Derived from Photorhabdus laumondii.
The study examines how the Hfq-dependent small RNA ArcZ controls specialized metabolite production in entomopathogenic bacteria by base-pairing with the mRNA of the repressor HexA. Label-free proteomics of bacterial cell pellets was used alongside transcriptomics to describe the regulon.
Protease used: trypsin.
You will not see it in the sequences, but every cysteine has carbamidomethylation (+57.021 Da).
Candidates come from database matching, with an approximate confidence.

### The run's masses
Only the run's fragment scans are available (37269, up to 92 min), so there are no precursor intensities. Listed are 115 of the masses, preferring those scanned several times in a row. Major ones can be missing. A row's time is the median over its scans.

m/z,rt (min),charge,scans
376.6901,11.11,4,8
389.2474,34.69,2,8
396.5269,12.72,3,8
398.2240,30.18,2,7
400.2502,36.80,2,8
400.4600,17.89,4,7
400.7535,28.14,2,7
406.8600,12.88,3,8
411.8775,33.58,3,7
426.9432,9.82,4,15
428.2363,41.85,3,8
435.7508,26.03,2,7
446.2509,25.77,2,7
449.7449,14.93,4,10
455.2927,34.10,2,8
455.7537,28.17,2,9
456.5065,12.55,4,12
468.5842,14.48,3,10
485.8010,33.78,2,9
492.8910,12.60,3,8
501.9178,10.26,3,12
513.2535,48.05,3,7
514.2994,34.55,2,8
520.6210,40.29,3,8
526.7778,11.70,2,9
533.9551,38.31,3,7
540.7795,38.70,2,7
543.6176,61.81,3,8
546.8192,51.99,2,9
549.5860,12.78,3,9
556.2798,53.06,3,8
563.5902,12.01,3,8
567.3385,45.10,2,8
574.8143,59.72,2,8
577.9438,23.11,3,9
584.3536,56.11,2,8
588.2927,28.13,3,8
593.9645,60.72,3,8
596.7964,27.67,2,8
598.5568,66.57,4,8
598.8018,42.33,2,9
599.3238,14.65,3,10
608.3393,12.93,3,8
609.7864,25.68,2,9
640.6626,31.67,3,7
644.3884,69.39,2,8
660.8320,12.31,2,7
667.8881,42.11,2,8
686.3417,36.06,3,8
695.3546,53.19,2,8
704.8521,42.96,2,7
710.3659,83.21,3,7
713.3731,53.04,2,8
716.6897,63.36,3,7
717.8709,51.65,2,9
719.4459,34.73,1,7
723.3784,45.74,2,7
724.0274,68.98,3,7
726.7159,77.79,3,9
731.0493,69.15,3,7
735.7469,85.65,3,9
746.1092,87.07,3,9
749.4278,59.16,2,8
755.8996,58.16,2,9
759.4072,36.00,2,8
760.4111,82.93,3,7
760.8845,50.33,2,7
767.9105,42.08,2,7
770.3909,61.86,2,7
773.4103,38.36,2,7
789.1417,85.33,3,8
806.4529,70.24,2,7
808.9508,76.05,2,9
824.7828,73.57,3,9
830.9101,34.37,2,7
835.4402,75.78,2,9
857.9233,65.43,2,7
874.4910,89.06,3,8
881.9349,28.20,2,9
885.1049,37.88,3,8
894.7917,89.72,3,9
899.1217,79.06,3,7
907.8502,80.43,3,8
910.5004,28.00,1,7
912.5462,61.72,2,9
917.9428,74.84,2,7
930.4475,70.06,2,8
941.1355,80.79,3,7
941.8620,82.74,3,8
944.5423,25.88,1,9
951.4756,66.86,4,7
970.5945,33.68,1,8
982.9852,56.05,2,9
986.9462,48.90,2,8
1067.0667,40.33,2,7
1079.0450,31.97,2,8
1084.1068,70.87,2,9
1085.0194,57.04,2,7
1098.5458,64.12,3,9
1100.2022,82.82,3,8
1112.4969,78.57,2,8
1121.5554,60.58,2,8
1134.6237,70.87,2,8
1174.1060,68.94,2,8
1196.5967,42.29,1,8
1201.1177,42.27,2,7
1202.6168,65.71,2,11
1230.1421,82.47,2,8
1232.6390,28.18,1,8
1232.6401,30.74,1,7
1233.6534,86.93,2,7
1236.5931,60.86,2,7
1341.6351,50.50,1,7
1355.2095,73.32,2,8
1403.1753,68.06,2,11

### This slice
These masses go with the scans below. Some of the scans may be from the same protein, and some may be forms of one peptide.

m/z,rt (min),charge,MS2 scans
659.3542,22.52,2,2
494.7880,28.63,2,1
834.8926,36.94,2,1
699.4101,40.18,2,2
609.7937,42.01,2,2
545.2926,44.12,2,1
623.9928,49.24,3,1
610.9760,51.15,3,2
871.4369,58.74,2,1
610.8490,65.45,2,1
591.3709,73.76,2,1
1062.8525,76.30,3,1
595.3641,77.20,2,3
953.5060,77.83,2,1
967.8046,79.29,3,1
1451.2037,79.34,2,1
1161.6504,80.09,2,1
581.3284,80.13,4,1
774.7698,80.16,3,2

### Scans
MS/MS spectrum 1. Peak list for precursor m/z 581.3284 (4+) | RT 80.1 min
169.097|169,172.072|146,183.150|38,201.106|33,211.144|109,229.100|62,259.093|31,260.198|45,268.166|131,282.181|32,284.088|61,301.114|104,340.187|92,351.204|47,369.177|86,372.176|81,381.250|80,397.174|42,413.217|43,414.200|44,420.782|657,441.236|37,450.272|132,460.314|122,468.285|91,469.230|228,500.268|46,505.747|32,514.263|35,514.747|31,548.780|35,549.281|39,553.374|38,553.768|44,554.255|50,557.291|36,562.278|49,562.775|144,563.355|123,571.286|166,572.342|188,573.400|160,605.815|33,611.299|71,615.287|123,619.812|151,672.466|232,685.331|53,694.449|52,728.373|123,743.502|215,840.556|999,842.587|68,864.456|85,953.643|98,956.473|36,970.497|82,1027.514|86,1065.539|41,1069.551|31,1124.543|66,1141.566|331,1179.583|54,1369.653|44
Interpretation: GNELISHLYNPMLPAVLSLIK [0.99]
What each peak is: 169.097: int PA, 172.072: b2, 183.150: int LP-CO, 201.106: int PM-CO, 211.144: int LP, 229.100: int PM, 260.198: y2, 268.166: int PAV, 282.181: int LPA, 284.088: b3-NH3, 301.114: b3, 381.250: int LPAV, 397.174: b4-NH3, 413.217: int MLPA, 414.200: b4, 420.782: y8++, 460.314: y4, 468.285: int PAVLS, 505.747: b9-NH3++, 514.263: b9++, 562.278: b10-H2O++, 562.775: b10-NH3++, 571.286: b10++, 573.400: y5, 611.299: b11-NH3++, 619.812: b11++, 672.466: y6, 685.331: b12++, 743.502: y7, 840.556: y8, 864.456: b8, 953.643: y9, 1027.514: b9, 1124.543: b10-NH3, 1141.566: b10, 1369.653: b12

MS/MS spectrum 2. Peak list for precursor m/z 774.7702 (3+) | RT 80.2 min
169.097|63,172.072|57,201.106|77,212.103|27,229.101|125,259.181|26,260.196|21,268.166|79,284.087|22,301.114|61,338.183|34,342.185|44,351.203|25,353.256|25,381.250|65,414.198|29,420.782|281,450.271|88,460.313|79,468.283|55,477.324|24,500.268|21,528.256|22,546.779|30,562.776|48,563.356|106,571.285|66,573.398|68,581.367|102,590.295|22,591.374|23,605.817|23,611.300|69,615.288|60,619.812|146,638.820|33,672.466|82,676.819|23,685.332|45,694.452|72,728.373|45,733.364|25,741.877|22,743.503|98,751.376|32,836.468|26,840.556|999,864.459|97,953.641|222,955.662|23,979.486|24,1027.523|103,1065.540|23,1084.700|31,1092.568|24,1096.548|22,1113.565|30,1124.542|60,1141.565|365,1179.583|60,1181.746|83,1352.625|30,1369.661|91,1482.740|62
The same neutral mass as scan 1, at another charge and at about the same time. The peaks in common include scan 1's y2, y4, y5, y6, y7, y8, y8++ and y9.
Interpretation: GNELISHLYNPMLPAVLSLIK [0.99]
What each peak is: 169.097: int PA, 172.072: b2, 201.106: int PM-CO, 212.103: int NP, 229.101: int PM, 260.196: y2, 268.166: int PAV, 284.087: b3-NH3, 301.114: b3, 338.183: int ISH, 342.185: int PML, 381.250: int LPAV, 414.198: b4, 420.782: y8++, 460.313: y4, 468.283: int PAVLS, 477.324: y9++, 528.256: int HLYN, 562.776: b10-NH3++, 571.285: b10++, 573.398: y5, 581.367: int PAVLSL, 591.374: y11++, 611.300: b11-NH3++, 619.812: b11++, 672.466: y6, 676.819: b12-NH3++, 685.332: b12++, 733.364: b7-H2O, 741.877: b13++, 743.503: y7, 751.376: b7, 836.468: a8, 840.556: y8, 864.459: b8, 953.641: y9, 1027.523: b9, 1113.565: a10, 1124.542: b10-NH3, 1141.565: b10, 1352.625: b12-NH3, 1369.661: b12, 1482.740: b13

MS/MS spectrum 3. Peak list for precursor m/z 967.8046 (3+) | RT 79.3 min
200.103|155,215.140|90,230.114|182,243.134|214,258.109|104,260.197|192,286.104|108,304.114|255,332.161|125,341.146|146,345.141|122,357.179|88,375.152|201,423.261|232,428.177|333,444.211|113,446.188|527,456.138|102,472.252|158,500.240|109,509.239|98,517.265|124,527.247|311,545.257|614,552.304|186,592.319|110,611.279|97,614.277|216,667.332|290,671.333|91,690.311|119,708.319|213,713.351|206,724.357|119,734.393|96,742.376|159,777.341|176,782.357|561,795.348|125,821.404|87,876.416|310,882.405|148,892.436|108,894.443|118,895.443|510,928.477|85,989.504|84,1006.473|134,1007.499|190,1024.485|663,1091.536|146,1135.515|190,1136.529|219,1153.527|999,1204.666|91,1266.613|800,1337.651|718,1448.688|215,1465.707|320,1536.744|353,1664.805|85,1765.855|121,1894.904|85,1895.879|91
Interpretation: TSDAAVYSVIETQAQALEELDDEYLK [0.99]
What each peak is: 200.103: int QA, 215.140: int IE-CO, 230.114: int TQ, 243.134: int IE, 258.109: int DAA, 260.197: y2, 286.104: b3-H2O, 304.114: b3, 345.141: int SDAA, 357.179: int DAAV, 375.152: b4, 423.261: y3, 428.177: b5-H2O, 446.188: b5, 517.265: a6, 527.247: b6-H2O, 545.257: b6, 552.304: y4, 667.332: y5, 690.311: b7-H2O, 708.319: b7, 724.357: y12-H2O++, 777.341: b8-H2O, 782.357: y6, 795.348: b8, 876.416: b9-H2O, 895.443: y7, 989.504: b10-H2O, 1006.473: y8-H2O, 1007.499: b10, 1024.485: y8, 1135.515: y9-H2O, 1136.529: y9-H2O M+1, 1153.527: y9, 1266.613: y10, 1337.651: y11, 1448.688: y12-NH3, 1465.707: y12, 1536.744: y13, 1664.805: y14, 1765.855: y15, 1894.904: y16, 1895.879: y16 M+1

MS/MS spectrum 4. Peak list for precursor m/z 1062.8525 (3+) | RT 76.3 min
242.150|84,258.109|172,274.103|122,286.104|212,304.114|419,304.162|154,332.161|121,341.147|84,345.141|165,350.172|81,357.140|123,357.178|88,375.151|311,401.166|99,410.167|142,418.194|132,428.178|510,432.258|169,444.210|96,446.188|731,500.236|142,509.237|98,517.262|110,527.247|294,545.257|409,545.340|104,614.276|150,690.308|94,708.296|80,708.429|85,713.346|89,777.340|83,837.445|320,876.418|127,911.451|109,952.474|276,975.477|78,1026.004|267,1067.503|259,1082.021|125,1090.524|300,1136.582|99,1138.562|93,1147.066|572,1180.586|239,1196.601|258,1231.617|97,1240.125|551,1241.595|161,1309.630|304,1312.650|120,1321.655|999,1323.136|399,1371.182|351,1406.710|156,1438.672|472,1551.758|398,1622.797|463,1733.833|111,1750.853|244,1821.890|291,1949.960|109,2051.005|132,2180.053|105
Relative to scan 3, the neutral mass is about 285.14 Da heavier. Recurring here: scan 3's b3, b4, b5 and b6. Shifted by that mass: that scan's y2 to 545.340 (y4 here), y4 to 837.445 (y6 here), y5 to 952.474 (y7 here), y6 to 1067.503 (y8 here), y7 to 1180.586 (y9 here).
Interpretation: TSDAAVYSVIETQAQALEELDDEYLKER [0.99]
What each peak is: 242.150: int AAV, 258.109: int DAA, 274.103: int SDA, 286.104: b3-H2O, 304.114: b3, 304.162: y2, 332.161: int VYS-H2O, 345.141: int SDAA, 350.172: int VYS, 357.140: b4-H2O, 357.178: int DAAV, 375.151: b4, 418.194: a5, 428.178: b5-H2O, 432.258: y3, 446.188: b5, 517.262: a6, 527.247: b6-H2O, 545.257: b6, 545.340: y4, 690.308: b7-H2O, 777.340: b8-H2O, 837.445: y6, 876.418: b9-H2O, 911.451: y15++, 952.474: y7, 975.477: y16++, 1026.004: y17++, 1067.503: y8, 1082.021: y18-NH3++, 1090.524: y18++, 1138.562: y19-NH3++, 1147.066: y19++, 1180.586: y9, 1196.601: y20++, 1240.125: y21++, 1309.630: y10, 1312.650: y22-H2O++, 1321.655: y22++, 1371.182: y23++, 1406.710: y24++, 1438.672: y11, 1551.758: y12, 1622.797: y13, 1733.833: y14-NH3, 1750.853: y14, 1821.890: y15, 1949.960: y16, 2051.005: y17, 2180.053: y18

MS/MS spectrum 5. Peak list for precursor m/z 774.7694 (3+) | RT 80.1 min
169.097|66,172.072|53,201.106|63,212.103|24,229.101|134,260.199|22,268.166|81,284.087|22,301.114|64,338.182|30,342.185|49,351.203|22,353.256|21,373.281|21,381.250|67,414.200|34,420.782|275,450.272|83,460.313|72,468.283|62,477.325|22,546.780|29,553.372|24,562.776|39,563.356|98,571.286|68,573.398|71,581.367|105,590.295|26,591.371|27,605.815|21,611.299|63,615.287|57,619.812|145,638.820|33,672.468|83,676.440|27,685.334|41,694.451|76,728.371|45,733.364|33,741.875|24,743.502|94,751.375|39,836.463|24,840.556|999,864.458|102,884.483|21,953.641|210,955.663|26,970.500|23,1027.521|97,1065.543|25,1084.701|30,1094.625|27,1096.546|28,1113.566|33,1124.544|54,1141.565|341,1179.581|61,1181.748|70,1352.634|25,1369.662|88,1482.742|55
The same neutral mass as scan 1, at another charge and at about the same time. Shared peaks include scan 1's y2, y4, y5, y6, y7, y8, y8++ and y9.
Interpretation: GNELISHLYNPMLPAVLSLIK [0.99]
What each peak is: 169.097: int PA, 172.072: b2, 201.106: int PM-CO, 212.103: int NP, 229.101: int PM, 260.199: y2, 268.166: int PAV, 284.087: b3-NH3, 301.114: b3, 338.182: int ISH, 342.185: int PML, 373.281: y3, 381.250: int LPAV, 414.200: b4, 420.782: y8++, 460.313: y4, 468.283: int PAVLS, 477.325: y9++, 562.776: b10-NH3++, 571.286: b10++, 573.398: y5, 581.367: int PAVLSL, 591.371: y11++, 611.299: b11-NH3++, 619.812: b11++, 672.468: y6, 685.334: b12++, 733.364: b7-H2O, 741.875: b13++, 743.502: y7, 751.375: b7, 836.463: a8, 840.556: y8, 864.458: b8, 953.641: y9, 1027.521: b9, 1113.566: a10, 1124.544: b10-NH3, 1141.565: b10, 1352.634: b12-NH3, 1369.662: b12, 1482.742: b13

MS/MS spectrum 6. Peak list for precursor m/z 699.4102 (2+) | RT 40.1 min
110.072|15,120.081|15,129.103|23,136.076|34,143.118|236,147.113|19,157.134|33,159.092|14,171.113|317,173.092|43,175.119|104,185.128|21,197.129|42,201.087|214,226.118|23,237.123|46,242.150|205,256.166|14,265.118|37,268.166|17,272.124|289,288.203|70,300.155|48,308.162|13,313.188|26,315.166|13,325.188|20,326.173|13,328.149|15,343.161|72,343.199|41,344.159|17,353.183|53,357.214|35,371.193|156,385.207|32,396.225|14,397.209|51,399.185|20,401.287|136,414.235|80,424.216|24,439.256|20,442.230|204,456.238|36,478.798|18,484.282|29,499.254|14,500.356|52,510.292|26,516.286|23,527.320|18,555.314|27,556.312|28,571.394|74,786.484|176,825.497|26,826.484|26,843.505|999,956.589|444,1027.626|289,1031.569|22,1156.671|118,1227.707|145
Interpretation: AVAEAIGSQAVIIR [0.99]
What each peak is: 143.118: a2, 157.134: int AI-CO, 171.113: b2, 173.092: int AE-CO, 175.119: y1, 185.128: int AI, 201.087: int AE, 242.150: b3, 272.124: int AEA, 288.203: y2, 300.155: int VAE, 343.199: a4, 344.159: int GSQA, 353.183: b4-H2O, 371.193: b4, 385.207: int AEAI, 401.287: y3, 414.235: a5, 424.216: b5-H2O, 442.230: b5, 478.798: y9++, 500.356: y4, 527.320: a6, 555.314: b6, 571.394: y5, 786.484: y7, 825.497: y8-H2O, 826.484: y8-NH3, 843.505: y8, 956.589: y9, 1027.626: y10, 1156.671: y11, 1227.707: y12

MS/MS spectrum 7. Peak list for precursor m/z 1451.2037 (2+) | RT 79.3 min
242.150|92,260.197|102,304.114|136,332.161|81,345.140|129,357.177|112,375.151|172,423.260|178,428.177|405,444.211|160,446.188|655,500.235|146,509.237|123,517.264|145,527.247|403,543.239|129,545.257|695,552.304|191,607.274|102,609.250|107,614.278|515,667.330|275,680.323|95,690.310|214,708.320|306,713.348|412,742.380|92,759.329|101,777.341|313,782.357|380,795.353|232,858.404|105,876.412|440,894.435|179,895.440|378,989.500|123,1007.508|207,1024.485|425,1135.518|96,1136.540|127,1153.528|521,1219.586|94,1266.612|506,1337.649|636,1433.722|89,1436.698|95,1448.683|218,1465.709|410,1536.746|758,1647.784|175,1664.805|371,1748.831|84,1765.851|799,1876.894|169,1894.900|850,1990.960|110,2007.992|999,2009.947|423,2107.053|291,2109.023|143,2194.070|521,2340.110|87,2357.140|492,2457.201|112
Same neutral mass as scan 3, in a different charge state and at about the same time. Recurring here: that scan's y9, y10, y11, y12, y13, y14, y15 and y16.
Interpretation: TSDAAVYSVIETQAQALEELDDEYLK [0.99]
What each peak is: 242.150: int AAV, 260.197: y2, 304.114: b3, 345.140: int SDAA, 357.177: int DAAV, 375.151: b4, 423.260: y3, 428.177: b5-H2O, 446.188: b5, 517.264: a6, 527.247: b6-H2O, 545.257: b6, 552.304: y4, 667.330: y5, 680.323: a7, 690.310: b7-H2O, 708.320: b7, 777.341: b8-H2O, 782.357: y6, 795.353: b8, 876.412: b9-H2O, 895.440: y7, 989.500: b10-H2O, 1007.508: b10, 1024.485: y8, 1135.518: y9-H2O, 1136.540: b11, 1153.528: y9, 1219.586: b12-H2O, 1266.612: y10, 1337.649: y11, 1436.698: b14, 1448.683: y12-NH3, 1465.709: y12, 1536.746: y13, 1647.784: y14-NH3, 1664.805: y14, 1765.851: y15, 1876.894: y16-H2O, 1894.900: y16, 1990.960: y17-NH3, 2007.992: y17, 2107.053: y18, 2194.070: y19, 2340.110: y20-NH3, 2357.140: y20

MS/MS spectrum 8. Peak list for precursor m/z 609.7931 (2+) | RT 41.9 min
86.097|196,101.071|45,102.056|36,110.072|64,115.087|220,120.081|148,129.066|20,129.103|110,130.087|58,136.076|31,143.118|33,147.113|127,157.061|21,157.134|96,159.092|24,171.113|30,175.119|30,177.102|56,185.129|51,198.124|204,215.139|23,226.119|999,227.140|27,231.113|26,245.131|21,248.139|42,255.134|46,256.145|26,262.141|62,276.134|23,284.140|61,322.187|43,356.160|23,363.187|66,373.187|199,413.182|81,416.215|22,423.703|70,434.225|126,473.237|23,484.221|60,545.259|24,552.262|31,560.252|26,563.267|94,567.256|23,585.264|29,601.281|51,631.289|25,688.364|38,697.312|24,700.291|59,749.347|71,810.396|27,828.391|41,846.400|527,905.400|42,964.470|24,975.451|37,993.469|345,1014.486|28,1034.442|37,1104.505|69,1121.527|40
Interpretation: PQFPWEATDK [0.90]
What each peak is: 101.071: immonium Q, 102.056: immonium E, 120.081: immonium F, 129.103: y1-H2O, 130.087: y1-NH3, 147.113: y1, 159.092: immonium W, 198.124: a2, 226.119: b2, 245.131: int FP, 248.139: int QF-CO, 256.145: int PW-CO, 262.141: y2, 276.134: int QF, 284.140: int PW, 356.160: b3-NH3, 363.187: y3, 373.187: b3, 413.182: int PWE, 416.215: y4-H2O, 423.703: y7++, 434.225: y4, 484.221: int PWEA, 545.259: y5-H2O, 552.262: y9-H2O++, 560.252: int FPWE, 563.267: y5, 585.264: int PWEAT, 601.281: precursor-NH3++, 700.291: int PWEATD, 749.347: y6, 828.391: y7-H2O, 846.400: y7, 975.451: y8-H2O, 993.469: y8, 1104.505: y9-NH3, 1121.527: y9

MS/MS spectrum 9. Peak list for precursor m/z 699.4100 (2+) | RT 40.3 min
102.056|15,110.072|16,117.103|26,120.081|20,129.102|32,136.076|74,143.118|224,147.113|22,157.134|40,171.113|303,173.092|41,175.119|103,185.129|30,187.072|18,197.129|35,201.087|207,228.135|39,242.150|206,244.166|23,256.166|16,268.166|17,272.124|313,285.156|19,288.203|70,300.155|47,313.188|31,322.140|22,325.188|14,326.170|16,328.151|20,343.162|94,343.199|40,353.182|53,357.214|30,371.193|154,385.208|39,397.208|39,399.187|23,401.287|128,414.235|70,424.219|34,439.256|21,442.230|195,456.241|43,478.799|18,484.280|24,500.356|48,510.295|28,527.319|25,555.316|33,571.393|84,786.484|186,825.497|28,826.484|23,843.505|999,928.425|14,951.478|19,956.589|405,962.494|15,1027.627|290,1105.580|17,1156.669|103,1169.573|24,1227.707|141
Same precursor as scan 6 and at about the same time. Shared peaks include scan 6's y5, y7, y8, y9, y9++, y10, y11 and y12.
Interpretation: AVAEAIGSQAVIIR [0.99]
What each peak is: 102.056: immonium E, 143.118: a2, 157.134: int AI-CO, 171.113: b2, 173.092: int AE-CO, 175.119: y1, 185.129: int AI, 201.087: int AE, 242.150: b3, 272.124: int AEA, 288.203: y2, 300.155: int VAE, 343.199: a4, 353.182: b4-H2O, 371.193: b4, 385.208: int AEAI, 401.287: y3, 414.235: a5, 424.219: b5-H2O, 442.230: b5, 478.799: y9++, 500.356: y4, 527.319: a6, 555.316: b6, 571.393: y5, 786.484: y7, 825.497: y8-H2O, 826.484: y8-NH3, 843.505: y8, 956.589: y9, 1027.627: y10, 1156.669: y11, 1227.707: y12

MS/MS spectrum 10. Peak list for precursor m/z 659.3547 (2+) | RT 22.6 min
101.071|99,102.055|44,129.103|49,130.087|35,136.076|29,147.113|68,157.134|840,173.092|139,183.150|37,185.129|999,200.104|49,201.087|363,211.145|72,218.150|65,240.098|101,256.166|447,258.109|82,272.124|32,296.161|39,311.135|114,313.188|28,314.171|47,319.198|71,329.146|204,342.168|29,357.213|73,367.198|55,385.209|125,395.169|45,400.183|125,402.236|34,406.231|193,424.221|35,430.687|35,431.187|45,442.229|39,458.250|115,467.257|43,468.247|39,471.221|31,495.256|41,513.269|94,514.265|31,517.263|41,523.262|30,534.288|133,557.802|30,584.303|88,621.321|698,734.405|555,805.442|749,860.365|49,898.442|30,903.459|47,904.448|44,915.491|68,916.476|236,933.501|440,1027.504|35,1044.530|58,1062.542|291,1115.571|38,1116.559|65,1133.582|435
Interpretation: ALAEQALSQSTAK [0.99]
What each peak is: 101.071: immonium Q, 102.055: immonium E, 129.103: y1-H2O, 130.087: y1-NH3, 147.113: y1, 157.134: a2, 173.092: int TA, 185.129: b2, 200.104: int QA, 201.087: int AE, 218.150: y2, 240.098: int EQ-H2O, 256.166: b3, 258.109: int EQ, 296.161: int LAE-H2O, 311.135: int AEQ-H2O, 313.188: int QAL, 314.171: int LAE, 319.198: y3, 329.146: int AEQ, 357.213: a4, 367.198: b4-H2O, 385.209: b4, 400.183: int AEQA, 406.231: y4, 442.229: int LAEQ, 458.250: y9-H2O++, 467.257: y9++, 495.256: b5-H2O, 513.269: b5, 514.265: b5 M+1, 517.263: y5-NH3, 523.262: y10-NH3++, 534.288: y5, 584.303: b6, 621.321: y6, 734.405: y7, 805.442: y8, 915.491: y9-H2O, 916.476: y9-NH3, 933.501: y9, 1044.530: y10-H2O, 1062.542: y10, 1115.571: y11-H2O, 1116.559: y11-NH3, 1133.582: y11

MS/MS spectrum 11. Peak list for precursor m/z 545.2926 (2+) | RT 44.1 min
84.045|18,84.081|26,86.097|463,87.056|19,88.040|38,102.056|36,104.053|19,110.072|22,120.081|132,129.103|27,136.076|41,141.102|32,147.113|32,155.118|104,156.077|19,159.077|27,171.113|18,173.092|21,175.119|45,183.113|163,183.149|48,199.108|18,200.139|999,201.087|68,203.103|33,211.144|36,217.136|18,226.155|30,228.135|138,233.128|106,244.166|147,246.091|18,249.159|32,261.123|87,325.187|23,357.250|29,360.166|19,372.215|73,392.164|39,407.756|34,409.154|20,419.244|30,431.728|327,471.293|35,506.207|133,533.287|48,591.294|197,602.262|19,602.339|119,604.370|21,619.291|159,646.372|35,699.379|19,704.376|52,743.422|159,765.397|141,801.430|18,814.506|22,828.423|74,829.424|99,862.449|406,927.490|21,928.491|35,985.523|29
Interpretation: NLPYMNLPK [0.99]
What each peak is: 84.081: immonium K-NH3, 86.097: immonium L/I, 87.056: a1, 104.053: immonium M, 129.103: y1-H2O, 136.076: immonium Y, 147.113: y1, 183.149: int LP-CO, 200.139: a2, 211.144: int LP, 226.155: y2-H2O, 228.135: b2, 233.128: int PY-CO, 244.166: y2, 246.091: int MN, 261.123: int PY, 325.187: b3, 357.250: y3, 392.164: int PYM, 409.154: int YMN, 431.728: y7++, 471.293: y4, 506.207: int PYMN, 591.294: a5, 602.262: b5-NH3, 602.339: y5, 619.291: b5, 765.397: y6, 862.449: y7

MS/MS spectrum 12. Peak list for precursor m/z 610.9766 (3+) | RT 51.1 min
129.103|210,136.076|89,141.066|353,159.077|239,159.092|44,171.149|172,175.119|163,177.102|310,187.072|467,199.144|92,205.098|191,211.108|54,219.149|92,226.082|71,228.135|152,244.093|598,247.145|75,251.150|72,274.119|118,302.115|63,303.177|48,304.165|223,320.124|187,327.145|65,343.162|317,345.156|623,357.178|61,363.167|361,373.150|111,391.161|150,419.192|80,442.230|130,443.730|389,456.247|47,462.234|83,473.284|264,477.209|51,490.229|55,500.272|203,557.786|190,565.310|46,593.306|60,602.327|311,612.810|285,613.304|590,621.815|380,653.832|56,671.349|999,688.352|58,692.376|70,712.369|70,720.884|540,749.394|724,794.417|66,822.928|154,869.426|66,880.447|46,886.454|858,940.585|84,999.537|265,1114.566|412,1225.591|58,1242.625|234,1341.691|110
Interpretation: unidentified

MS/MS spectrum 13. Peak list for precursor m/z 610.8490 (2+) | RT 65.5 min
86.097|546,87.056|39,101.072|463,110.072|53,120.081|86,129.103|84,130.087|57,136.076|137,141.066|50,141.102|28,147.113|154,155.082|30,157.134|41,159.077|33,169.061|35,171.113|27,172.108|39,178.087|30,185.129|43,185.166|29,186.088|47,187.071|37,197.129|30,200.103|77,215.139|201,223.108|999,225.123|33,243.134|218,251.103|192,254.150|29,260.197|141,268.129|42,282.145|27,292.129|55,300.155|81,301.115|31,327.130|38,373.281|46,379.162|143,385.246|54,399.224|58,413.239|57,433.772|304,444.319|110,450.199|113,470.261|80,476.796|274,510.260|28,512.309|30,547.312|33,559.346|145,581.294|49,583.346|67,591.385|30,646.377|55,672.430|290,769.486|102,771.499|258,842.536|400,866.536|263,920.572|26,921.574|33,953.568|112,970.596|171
Interpretation: SYQAVLDAILK [0.99]
What each peak is: 86.097: immonium L/I, 101.072: immonium Q, 129.103: y1-H2O, 130.087: y1-NH3, 136.076: immonium Y, 147.113: y1, 157.134: int AI-CO, 159.077: int DA-CO, 171.113: int AV, 172.108: int QA-CO, 185.129: int AI, 187.071: int DA, 200.103: int QA, 223.108: a2, 251.103: b2, 260.197: y2, 292.129: int YQ, 300.155: int LDA, 373.281: y3, 379.162: b3, 399.224: int AVLD, 413.239: int LDAI, 444.319: y4, 450.199: b4, 476.796: y9-H2O++, 559.346: y5, 672.430: y6, 771.499: y7, 842.536: y8, 953.568: y9-NH3, 970.596: y9

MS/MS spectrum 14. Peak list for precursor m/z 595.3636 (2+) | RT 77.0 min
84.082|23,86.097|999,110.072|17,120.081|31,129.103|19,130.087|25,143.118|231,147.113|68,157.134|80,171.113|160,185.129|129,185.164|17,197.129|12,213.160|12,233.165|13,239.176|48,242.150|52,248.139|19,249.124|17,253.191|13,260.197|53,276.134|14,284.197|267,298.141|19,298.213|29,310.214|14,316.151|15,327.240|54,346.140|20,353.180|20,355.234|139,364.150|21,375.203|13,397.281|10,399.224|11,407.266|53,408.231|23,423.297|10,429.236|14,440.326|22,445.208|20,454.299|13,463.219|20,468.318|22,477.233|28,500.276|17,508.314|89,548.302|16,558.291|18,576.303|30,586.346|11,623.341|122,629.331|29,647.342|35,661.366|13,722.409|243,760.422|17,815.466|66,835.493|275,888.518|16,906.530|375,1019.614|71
Interpretation: GLIALVDTFIK [0.99]
What each peak is: 84.082: immonium K-NH3, 86.097: immonium L/I, 120.081: immonium F, 129.103: y1-H2O, 130.087: y1-NH3, 143.118: a2, 147.113: y1, 157.134: int IA-CO, 171.113: b2, 185.129: int IA, 185.164: int LV-CO, 213.160: int LV, 249.124: int TF, 260.197: y2, 284.197: b3, 298.141: int VDT-H2O, 298.213: int LIA, 316.151: int VDT, 327.240: a4, 346.140: int DTF-H2O, 355.234: b4, 364.150: int DTF, 397.281: int IALV, 399.224: int ALVD, 407.266: y3, 429.236: int LVDT, 440.326: a5, 463.219: int VDTF, 468.318: b5, 477.233: int DTFI, 508.314: y4, 623.341: y5, 722.409: y6, 835.493: y7, 888.518: y8-H2O, 906.530: y8, 1019.614: y9

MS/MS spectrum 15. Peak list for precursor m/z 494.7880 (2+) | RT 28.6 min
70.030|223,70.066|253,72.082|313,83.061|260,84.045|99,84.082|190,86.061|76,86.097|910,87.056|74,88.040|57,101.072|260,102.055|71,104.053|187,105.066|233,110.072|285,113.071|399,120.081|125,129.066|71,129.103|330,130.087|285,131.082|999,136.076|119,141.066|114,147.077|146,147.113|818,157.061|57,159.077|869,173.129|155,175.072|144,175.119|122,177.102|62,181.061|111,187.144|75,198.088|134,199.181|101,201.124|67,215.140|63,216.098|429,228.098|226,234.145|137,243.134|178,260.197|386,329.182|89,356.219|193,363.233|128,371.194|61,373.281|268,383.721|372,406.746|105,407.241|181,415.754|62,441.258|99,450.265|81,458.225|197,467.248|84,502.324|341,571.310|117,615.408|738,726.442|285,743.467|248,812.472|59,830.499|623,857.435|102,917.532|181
Interpretation: ASSQLEIIK [0.99]
What each peak is: 84.045: immonium E-H2O, 84.082: immonium K-NH3, 86.097: immonium L/I, 101.072: immonium Q, 102.055: immonium E, 129.103: y1-H2O, 130.087: y1-NH3, 131.082: a2, 141.066: b2-H2O, 147.077: int SS-CO, 147.113: y1, 157.061: int SS-H2O, 159.077: b2, 175.072: int SS, 198.088: int SQ-H2O, 215.140: int LE-CO, 216.098: int SQ, 228.098: b3-H2O, 243.134: int LE, 260.197: y2, 329.182: int SQL, 356.219: int LEI, 363.233: y6-H2O++, 371.194: int QLE, 373.281: y3, 406.746: y7-H2O++, 407.241: y7-NH3++, 415.754: y7++, 450.265: y8-H2O++, 458.225: int SQLE, 502.324: y4, 615.408: y5, 726.442: y6-NH3, 743.467: y6, 830.499: y7, 917.532: y8

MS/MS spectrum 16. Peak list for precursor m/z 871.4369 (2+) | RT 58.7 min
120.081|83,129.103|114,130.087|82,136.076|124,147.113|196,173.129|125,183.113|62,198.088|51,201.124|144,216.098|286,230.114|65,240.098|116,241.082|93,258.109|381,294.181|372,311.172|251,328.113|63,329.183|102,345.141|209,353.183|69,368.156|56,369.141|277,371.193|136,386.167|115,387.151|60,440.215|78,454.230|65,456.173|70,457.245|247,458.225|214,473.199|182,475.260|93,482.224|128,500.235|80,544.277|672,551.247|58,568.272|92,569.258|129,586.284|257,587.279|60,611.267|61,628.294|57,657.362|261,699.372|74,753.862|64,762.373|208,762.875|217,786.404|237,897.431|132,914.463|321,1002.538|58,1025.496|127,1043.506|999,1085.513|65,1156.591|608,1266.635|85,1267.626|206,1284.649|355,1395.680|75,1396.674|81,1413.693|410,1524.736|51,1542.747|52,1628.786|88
Interpretation: ISQEQIEQEISYFK [0.99]
What each peak is: 120.081: immonium F, 129.103: y1-H2O, 130.087: y1-NH3, 136.076: immonium Y, 147.113: y1, 173.129: a2, 183.113: b2-H2O, 198.088: int SQ-H2O, 201.124: b2, 216.098: int SQ, 230.114: int QE-CO, 240.098: int QE-H2O, 258.109: int QE, 294.181: y2, 311.172: b3-H2O, 329.183: b3, 345.141: int SQE, 353.183: int EQI-H2O, 368.156: int QEQ-H2O, 369.141: int EQE-H2O, 371.193: int EQI, 386.167: int QEQ, 387.151: int EQE, 440.215: b4-H2O, 457.245: y3, 458.225: b4, 473.199: int SQEQ, 500.235: int EQIE, 544.277: y4, 568.272: b5-H2O, 569.258: b5-NH3, 586.284: b5, 587.279: b5 M+1, 657.362: y5, 699.372: b6, 762.373: y12-H2O++, 762.875: y12-H2O++ M+1, 786.404: y6, 897.431: y7-NH3, 914.463: y7, 1025.496: y8-H2O, 1043.506: y8, 1085.513: b9, 1156.591: y9, 1266.635: y10-H2O, 1267.626: b11-H2O, 1284.649: y10, 1395.680: y11-H2O, 1396.674: y11-NH3, 1413.693: y11, 1524.736: y12-NH3, 1628.786: y13

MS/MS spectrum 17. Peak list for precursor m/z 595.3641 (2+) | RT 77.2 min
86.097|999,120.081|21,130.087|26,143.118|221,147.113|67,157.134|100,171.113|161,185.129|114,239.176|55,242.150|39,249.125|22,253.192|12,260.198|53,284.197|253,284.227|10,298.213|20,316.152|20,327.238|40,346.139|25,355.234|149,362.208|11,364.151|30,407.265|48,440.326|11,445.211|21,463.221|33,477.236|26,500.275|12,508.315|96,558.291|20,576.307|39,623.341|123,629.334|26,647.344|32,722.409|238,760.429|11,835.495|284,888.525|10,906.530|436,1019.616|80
Same precursor as scan 14 and at about the same time. Shared peaks include scan 14's y2, y3, y4, y5, y6, y7, y8 and y9.
Interpretation: GLIALVDTFIK [0.99]
What each peak is: 86.097: immonium L/I, 120.081: immonium F, 130.087: y1-NH3, 143.118: a2, 147.113: y1, 157.134: int IA-CO, 171.113: b2, 185.129: int IA, 249.125: int TF, 260.198: y2, 284.197: b3, 298.213: int LIA, 316.152: int VDT, 327.238: a4, 346.139: int DTF-H2O, 355.234: b4, 362.208: int TFI, 364.151: int DTF, 407.265: y3, 463.221: int VDTF, 477.236: int DTFI, 508.315: y4, 623.341: y5, 722.409: y6, 835.495: y7, 888.525: y8-H2O, 906.530: y8, 1019.616: y9

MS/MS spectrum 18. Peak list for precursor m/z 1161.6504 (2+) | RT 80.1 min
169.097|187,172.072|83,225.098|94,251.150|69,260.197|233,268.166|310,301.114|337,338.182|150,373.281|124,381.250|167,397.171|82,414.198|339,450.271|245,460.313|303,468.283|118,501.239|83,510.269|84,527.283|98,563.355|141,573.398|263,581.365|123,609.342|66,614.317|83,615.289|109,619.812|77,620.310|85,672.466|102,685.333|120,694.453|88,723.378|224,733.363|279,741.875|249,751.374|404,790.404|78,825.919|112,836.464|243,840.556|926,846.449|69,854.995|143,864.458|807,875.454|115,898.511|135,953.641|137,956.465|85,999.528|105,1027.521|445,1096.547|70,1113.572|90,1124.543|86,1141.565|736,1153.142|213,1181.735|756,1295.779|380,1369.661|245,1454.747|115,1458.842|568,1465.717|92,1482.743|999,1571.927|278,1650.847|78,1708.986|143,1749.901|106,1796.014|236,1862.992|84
The same neutral mass as scan 5, at another charge and at about the same time. Shared peaks include that scan's b13++, y2, y3, y4, y5, y6, y8 and y9.
Interpretation: GNELISHLYNPMLPAVLSLIK [0.99]
What each peak is: 169.097: int PA, 172.072: b2, 225.098: int SH, 251.150: int HL, 260.197: y2, 268.166: int PAV, 301.114: b3, 338.182: int ISH, 373.281: y3, 381.250: int LPAV, 397.171: b4-NH3, 414.198: b4, 460.313: y4, 468.283: int PAVLS, 501.239: int SHLY, 510.269: int PMLPA, 527.283: b5, 573.398: y5, 581.365: int PAVLSL, 609.342: int PMLPAV, 614.317: b6, 619.812: b11++, 620.310: b11++ M+1, 672.466: y6, 685.333: b12++, 723.378: a7, 733.363: b7-H2O, 741.875: b13++, 751.374: b7, 790.404: b14++, 825.919: b15++, 836.464: a8, 840.556: y8, 846.449: b8-H2O, 854.995: y15++, 864.458: b8, 875.454: b16++, 898.511: y16++, 953.641: y9, 999.528: a9, 1027.521: b9, 1113.572: a10, 1124.543: b10-NH3, 1141.565: b10, 1153.142: precursor-NH3++, 1181.735: y11, 1295.779: y12, 1369.661: b12, 1454.747: a13, 1458.842: y13, 1465.717: b13-NH3, 1482.743: b13, 1571.927: y14, 1650.847: b15, 1708.986: y15, 1749.901: b16, 1796.014: y16, 1862.992: b17

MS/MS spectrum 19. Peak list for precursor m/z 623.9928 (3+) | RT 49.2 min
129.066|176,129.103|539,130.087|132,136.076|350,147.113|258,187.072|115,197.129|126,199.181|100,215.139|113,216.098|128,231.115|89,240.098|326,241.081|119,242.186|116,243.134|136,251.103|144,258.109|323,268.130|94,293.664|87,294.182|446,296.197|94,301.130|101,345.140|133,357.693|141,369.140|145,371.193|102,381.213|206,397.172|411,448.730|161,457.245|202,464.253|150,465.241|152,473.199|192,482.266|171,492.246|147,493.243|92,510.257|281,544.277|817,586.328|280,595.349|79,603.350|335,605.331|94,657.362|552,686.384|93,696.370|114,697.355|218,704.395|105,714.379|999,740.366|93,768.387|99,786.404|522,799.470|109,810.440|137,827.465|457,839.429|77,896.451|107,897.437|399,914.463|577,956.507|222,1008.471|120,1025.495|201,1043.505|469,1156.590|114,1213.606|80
Against scan 16, the neutral mass is about 128.10 Da heavier. Recurring here: scan 16's y2, y3, y4, y5, y6, y7, y8 and y9. Shifted by that mass: that scan's b5 to 714.379 (b6 here), b6 to 827.465 (b7 here), b9 to 1213.606 (b10 here).
Interpretation: KISQEQIEQEISYFK [0.99]
What each peak is: 129.103: y1-H2O, 130.087: y1-NH3, 136.076: immonium Y, 147.113: y1, 215.139: int IE-CO, 216.098: int SQ, 240.098: int QE-H2O, 242.186: b2, 243.134: int IE, 251.103: int SY, 258.109: int QE, 293.664: b5++, 294.182: y2, 345.140: int SQE, 357.693: b6++, 371.193: int EQI, 448.730: y7-H2O++, 457.245: y3, 473.199: int SQEQ, 544.277: y4, 657.362: y5, 686.384: a6, 696.370: b6-H2O, 697.355: b6-NH3, 714.379: b6, 768.387: y6-H2O, 786.404: y6, 799.470: a7, 810.440: b7-NH3, 827.465: b7, 896.451: y7-H2O, 897.437: y7-NH3, 914.463: y7, 956.507: b8, 1025.495: y8-H2O, 1043.505: y8, 1156.590: y9, 1213.606: b10

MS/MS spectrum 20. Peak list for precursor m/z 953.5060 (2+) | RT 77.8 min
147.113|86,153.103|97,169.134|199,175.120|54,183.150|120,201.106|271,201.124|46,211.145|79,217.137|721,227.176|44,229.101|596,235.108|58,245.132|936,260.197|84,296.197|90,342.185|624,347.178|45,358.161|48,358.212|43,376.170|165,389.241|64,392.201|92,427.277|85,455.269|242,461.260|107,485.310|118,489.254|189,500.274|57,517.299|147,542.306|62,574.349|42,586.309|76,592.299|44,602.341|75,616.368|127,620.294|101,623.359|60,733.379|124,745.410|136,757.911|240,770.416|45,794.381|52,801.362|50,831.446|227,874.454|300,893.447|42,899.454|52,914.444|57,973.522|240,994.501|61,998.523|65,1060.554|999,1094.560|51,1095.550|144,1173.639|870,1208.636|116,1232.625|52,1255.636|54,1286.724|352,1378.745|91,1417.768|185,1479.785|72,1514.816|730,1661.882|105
Interpretation: IMFPMIISVEEVQELK [0.99]
What each peak is: 147.113: y1, 201.106: int PM-CO, 201.124: int IS, 217.137: a2, 227.176: int II, 229.101: int PM, 245.132: b2, 260.197: y2, 342.185: int PMI, 358.161: int VEE, 358.212: int MII, 376.170: int MFP, 389.241: y3, 392.201: b3, 455.269: int PMII, 461.260: a4, 489.254: b4, 500.274: y4-NH3, 517.299: y4, 542.306: int PMIIS, 592.299: a5, 616.368: y5, 620.294: b5, 733.379: b6, 745.410: y6, 757.911: y13++, 831.446: y14++, 874.454: y7, 973.522: y8, 1060.554: y9, 1173.639: y10, 1286.724: y11, 1417.768: y12, 1514.816: y13, 1661.882: y14

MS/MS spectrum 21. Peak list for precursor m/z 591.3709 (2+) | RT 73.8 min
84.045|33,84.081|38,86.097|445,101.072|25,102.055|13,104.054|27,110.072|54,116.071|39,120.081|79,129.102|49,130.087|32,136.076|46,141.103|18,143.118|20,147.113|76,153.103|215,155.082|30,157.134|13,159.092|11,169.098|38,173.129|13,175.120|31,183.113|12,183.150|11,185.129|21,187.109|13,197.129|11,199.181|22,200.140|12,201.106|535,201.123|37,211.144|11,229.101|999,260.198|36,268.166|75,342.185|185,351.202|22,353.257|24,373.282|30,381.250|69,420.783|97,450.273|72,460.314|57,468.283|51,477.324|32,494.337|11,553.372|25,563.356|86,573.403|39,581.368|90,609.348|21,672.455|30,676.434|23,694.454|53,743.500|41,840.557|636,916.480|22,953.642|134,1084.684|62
Compared with scan 1, this peptide measures about 1140.56 Da lighter. The peaks in common include scan 1's y2, y4, y5, y7, y8, y8++ and y9. Shifted by that mass: that scan's b12 to 229.101 (b2 here).
Interpretation: PMLPAVLSLIK [0.99]
What each peak is: 84.081: immonium K-NH3, 86.097: immonium L/I, 104.054: immonium M, 129.102: y1-H2O, 130.087: y1-NH3, 141.103: int PA-CO, 147.113: y1, 169.098: int PA, 173.129: int LS-CO, 183.113: int LS-H2O, 183.150: int LP-CO, 201.106: a2, 201.123: int LS, 211.144: int LP, 229.101: b2, 260.198: y2, 268.166: int PAV, 342.185: b3, 373.282: y3, 381.250: int LPAV, 420.783: y8++, 460.314: y4, 468.283: int PAVLS, 477.324: y9++, 573.403: y5, 581.368: int PAVLSL, 609.348: b6, 743.500: y7, 840.557: y8, 953.642: y9, 1084.684: y10

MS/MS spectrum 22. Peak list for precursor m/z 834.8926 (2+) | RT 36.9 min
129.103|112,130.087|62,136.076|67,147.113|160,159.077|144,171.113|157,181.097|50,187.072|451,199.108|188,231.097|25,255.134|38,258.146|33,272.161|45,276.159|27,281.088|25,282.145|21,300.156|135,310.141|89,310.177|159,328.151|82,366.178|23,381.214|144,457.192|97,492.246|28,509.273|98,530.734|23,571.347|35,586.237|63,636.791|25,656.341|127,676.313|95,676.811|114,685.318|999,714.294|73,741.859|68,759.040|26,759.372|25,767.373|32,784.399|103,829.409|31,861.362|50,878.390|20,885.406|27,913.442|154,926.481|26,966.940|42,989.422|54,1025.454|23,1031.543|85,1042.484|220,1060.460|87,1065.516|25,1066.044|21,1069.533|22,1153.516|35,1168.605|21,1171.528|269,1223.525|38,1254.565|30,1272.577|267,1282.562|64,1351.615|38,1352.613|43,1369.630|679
Interpretation: DALPTEEEQFQAYK [0.99]
What each peak is: 129.103: y1-H2O, 130.087: y1-NH3, 136.076: immonium Y, 147.113: y1, 159.077: a2, 171.113: int PT-CO, 181.097: int PT-H2O, 187.072: b2, 199.108: int PT, 231.097: int TE, 272.161: a3, 282.145: b3-H2O, 300.156: b3, 310.141: int PTE-H2O, 310.177: y2, 328.151: int PTE, 381.214: y3, 457.192: int PTEE, 492.246: y4-NH3, 509.273: y4, 586.237: int PTEEE, 636.791: y10++, 656.341: y5, 676.313: y11-H2O++, 676.811: y11-NH3++, 685.318: y11++, 714.294: int PTEEEQ, 741.859: y12++, 767.373: y6-NH3, 784.399: y6, 913.442: y7, 1025.454: y8-NH3, 1042.484: y8, 1153.516: y9-H2O, 1171.528: y9, 1254.565: y10-H2O, 1272.577: y10, 1351.615: y11-H2O, 1352.613: y11-NH3, 1369.630: y11

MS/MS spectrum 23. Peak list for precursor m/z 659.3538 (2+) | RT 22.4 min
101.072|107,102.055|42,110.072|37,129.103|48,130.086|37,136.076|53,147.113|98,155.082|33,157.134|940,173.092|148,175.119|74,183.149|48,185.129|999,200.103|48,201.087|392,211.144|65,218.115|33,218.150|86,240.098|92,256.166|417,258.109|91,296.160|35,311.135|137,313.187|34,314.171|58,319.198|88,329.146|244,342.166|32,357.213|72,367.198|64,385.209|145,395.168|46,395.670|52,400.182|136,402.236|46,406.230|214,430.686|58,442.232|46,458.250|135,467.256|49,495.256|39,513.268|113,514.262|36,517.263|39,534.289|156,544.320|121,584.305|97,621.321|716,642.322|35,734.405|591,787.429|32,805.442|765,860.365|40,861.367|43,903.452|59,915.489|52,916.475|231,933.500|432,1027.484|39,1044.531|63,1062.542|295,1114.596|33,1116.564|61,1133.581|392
The same precursor as scan 10 and at about the same time. The peaks in common include scan 10's y5, y6, y7, y8, y9, y9++, y10 and y11.
Interpretation: ALAEQALSQSTAK [0.99]
What each peak is: 101.072: immonium Q, 102.055: immonium E, 129.103: y1-H2O, 130.086: y1-NH3, 147.113: y1, 155.082: int TA-H2O, 157.134: a2, 173.092: int TA, 185.129: b2, 200.103: int QA, 201.087: int AE, 218.150: y2, 240.098: int EQ-H2O, 256.166: b3, 258.109: int EQ, 296.160: int LAE-H2O, 311.135: int AEQ-H2O, 313.187: int QAL, 314.171: int LAE, 319.198: y3, 329.146: int AEQ, 357.213: a4, 367.198: b4-H2O, 385.209: b4, 400.182: int AEQA, 406.230: y4, 442.232: int LAEQ, 458.250: y9-H2O++, 467.256: y9++, 495.256: b5-H2O, 513.268: b5, 514.262: b5 M+1, 517.263: y5-NH3, 534.289: y5, 584.305: b6, 621.321: y6, 734.405: y7, 787.429: y8-H2O, 805.442: y8, 915.489: y9-H2O, 916.475: y9-NH3, 933.500: y9, 1044.531: y10-H2O, 1062.542: y10, 1116.564: y11-NH3, 1133.581: y11

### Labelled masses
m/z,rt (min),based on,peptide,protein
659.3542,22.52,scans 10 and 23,ALAEQALSQSTAK,ptsI
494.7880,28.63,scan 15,ASSQLEIIK,ptsI
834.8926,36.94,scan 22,DALPTEEEQFQAYK,ptsI
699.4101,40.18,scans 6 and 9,AVAEAIGSQAVIIR,ptsI
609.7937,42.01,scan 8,PQFPWEATDK,metK
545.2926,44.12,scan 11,NLPYMNLPK,ptsI
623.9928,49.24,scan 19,KISQEQIEQEISYFK,ptsI
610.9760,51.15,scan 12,not assigned,-
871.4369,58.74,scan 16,ISQEQIEQEISYFK,ptsI
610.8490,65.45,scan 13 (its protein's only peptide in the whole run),SYQAVLDAILK,cpdA (rests on one peptide)
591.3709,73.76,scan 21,PMLPAVLSLIK,ptsI
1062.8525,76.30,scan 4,TSDAAVYSVIETQAQALEELDDEYLKER,ptsI
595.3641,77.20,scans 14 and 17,GLIALVDTFIK,ptsI
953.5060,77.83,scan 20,IMFPMIISVEEVQELK,ptsI
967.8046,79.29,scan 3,TSDAAVYSVIETQAQALEELDDEYLK,ptsI
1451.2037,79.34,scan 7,TSDAAVYSVIETQAQALEELDDEYLK,ptsI
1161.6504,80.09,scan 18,GNELISHLYNPMLPAVLSLIK,ptsI
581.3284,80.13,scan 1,GNELISHLYNPMLPAVLSLIK,ptsI
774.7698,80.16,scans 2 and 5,GNELISHLYNPMLPAVLSLIK,ptsI

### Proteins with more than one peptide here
- Scans 1, 2, 3, 4, 5, 6, 7, 9, 10, 11, 14, 15, 16, 17, 18, 19, 20, 21, 22 and 23: 13 peptides of Phosphoenolpyruvate-protein phosphotransferase (ptsI, A0A6L9JJ88). These scans cover residues 30-44, 50-58, 99-126, 305-332, 341-349, 388-403, 466-486 and 547-570 of its 575 residues.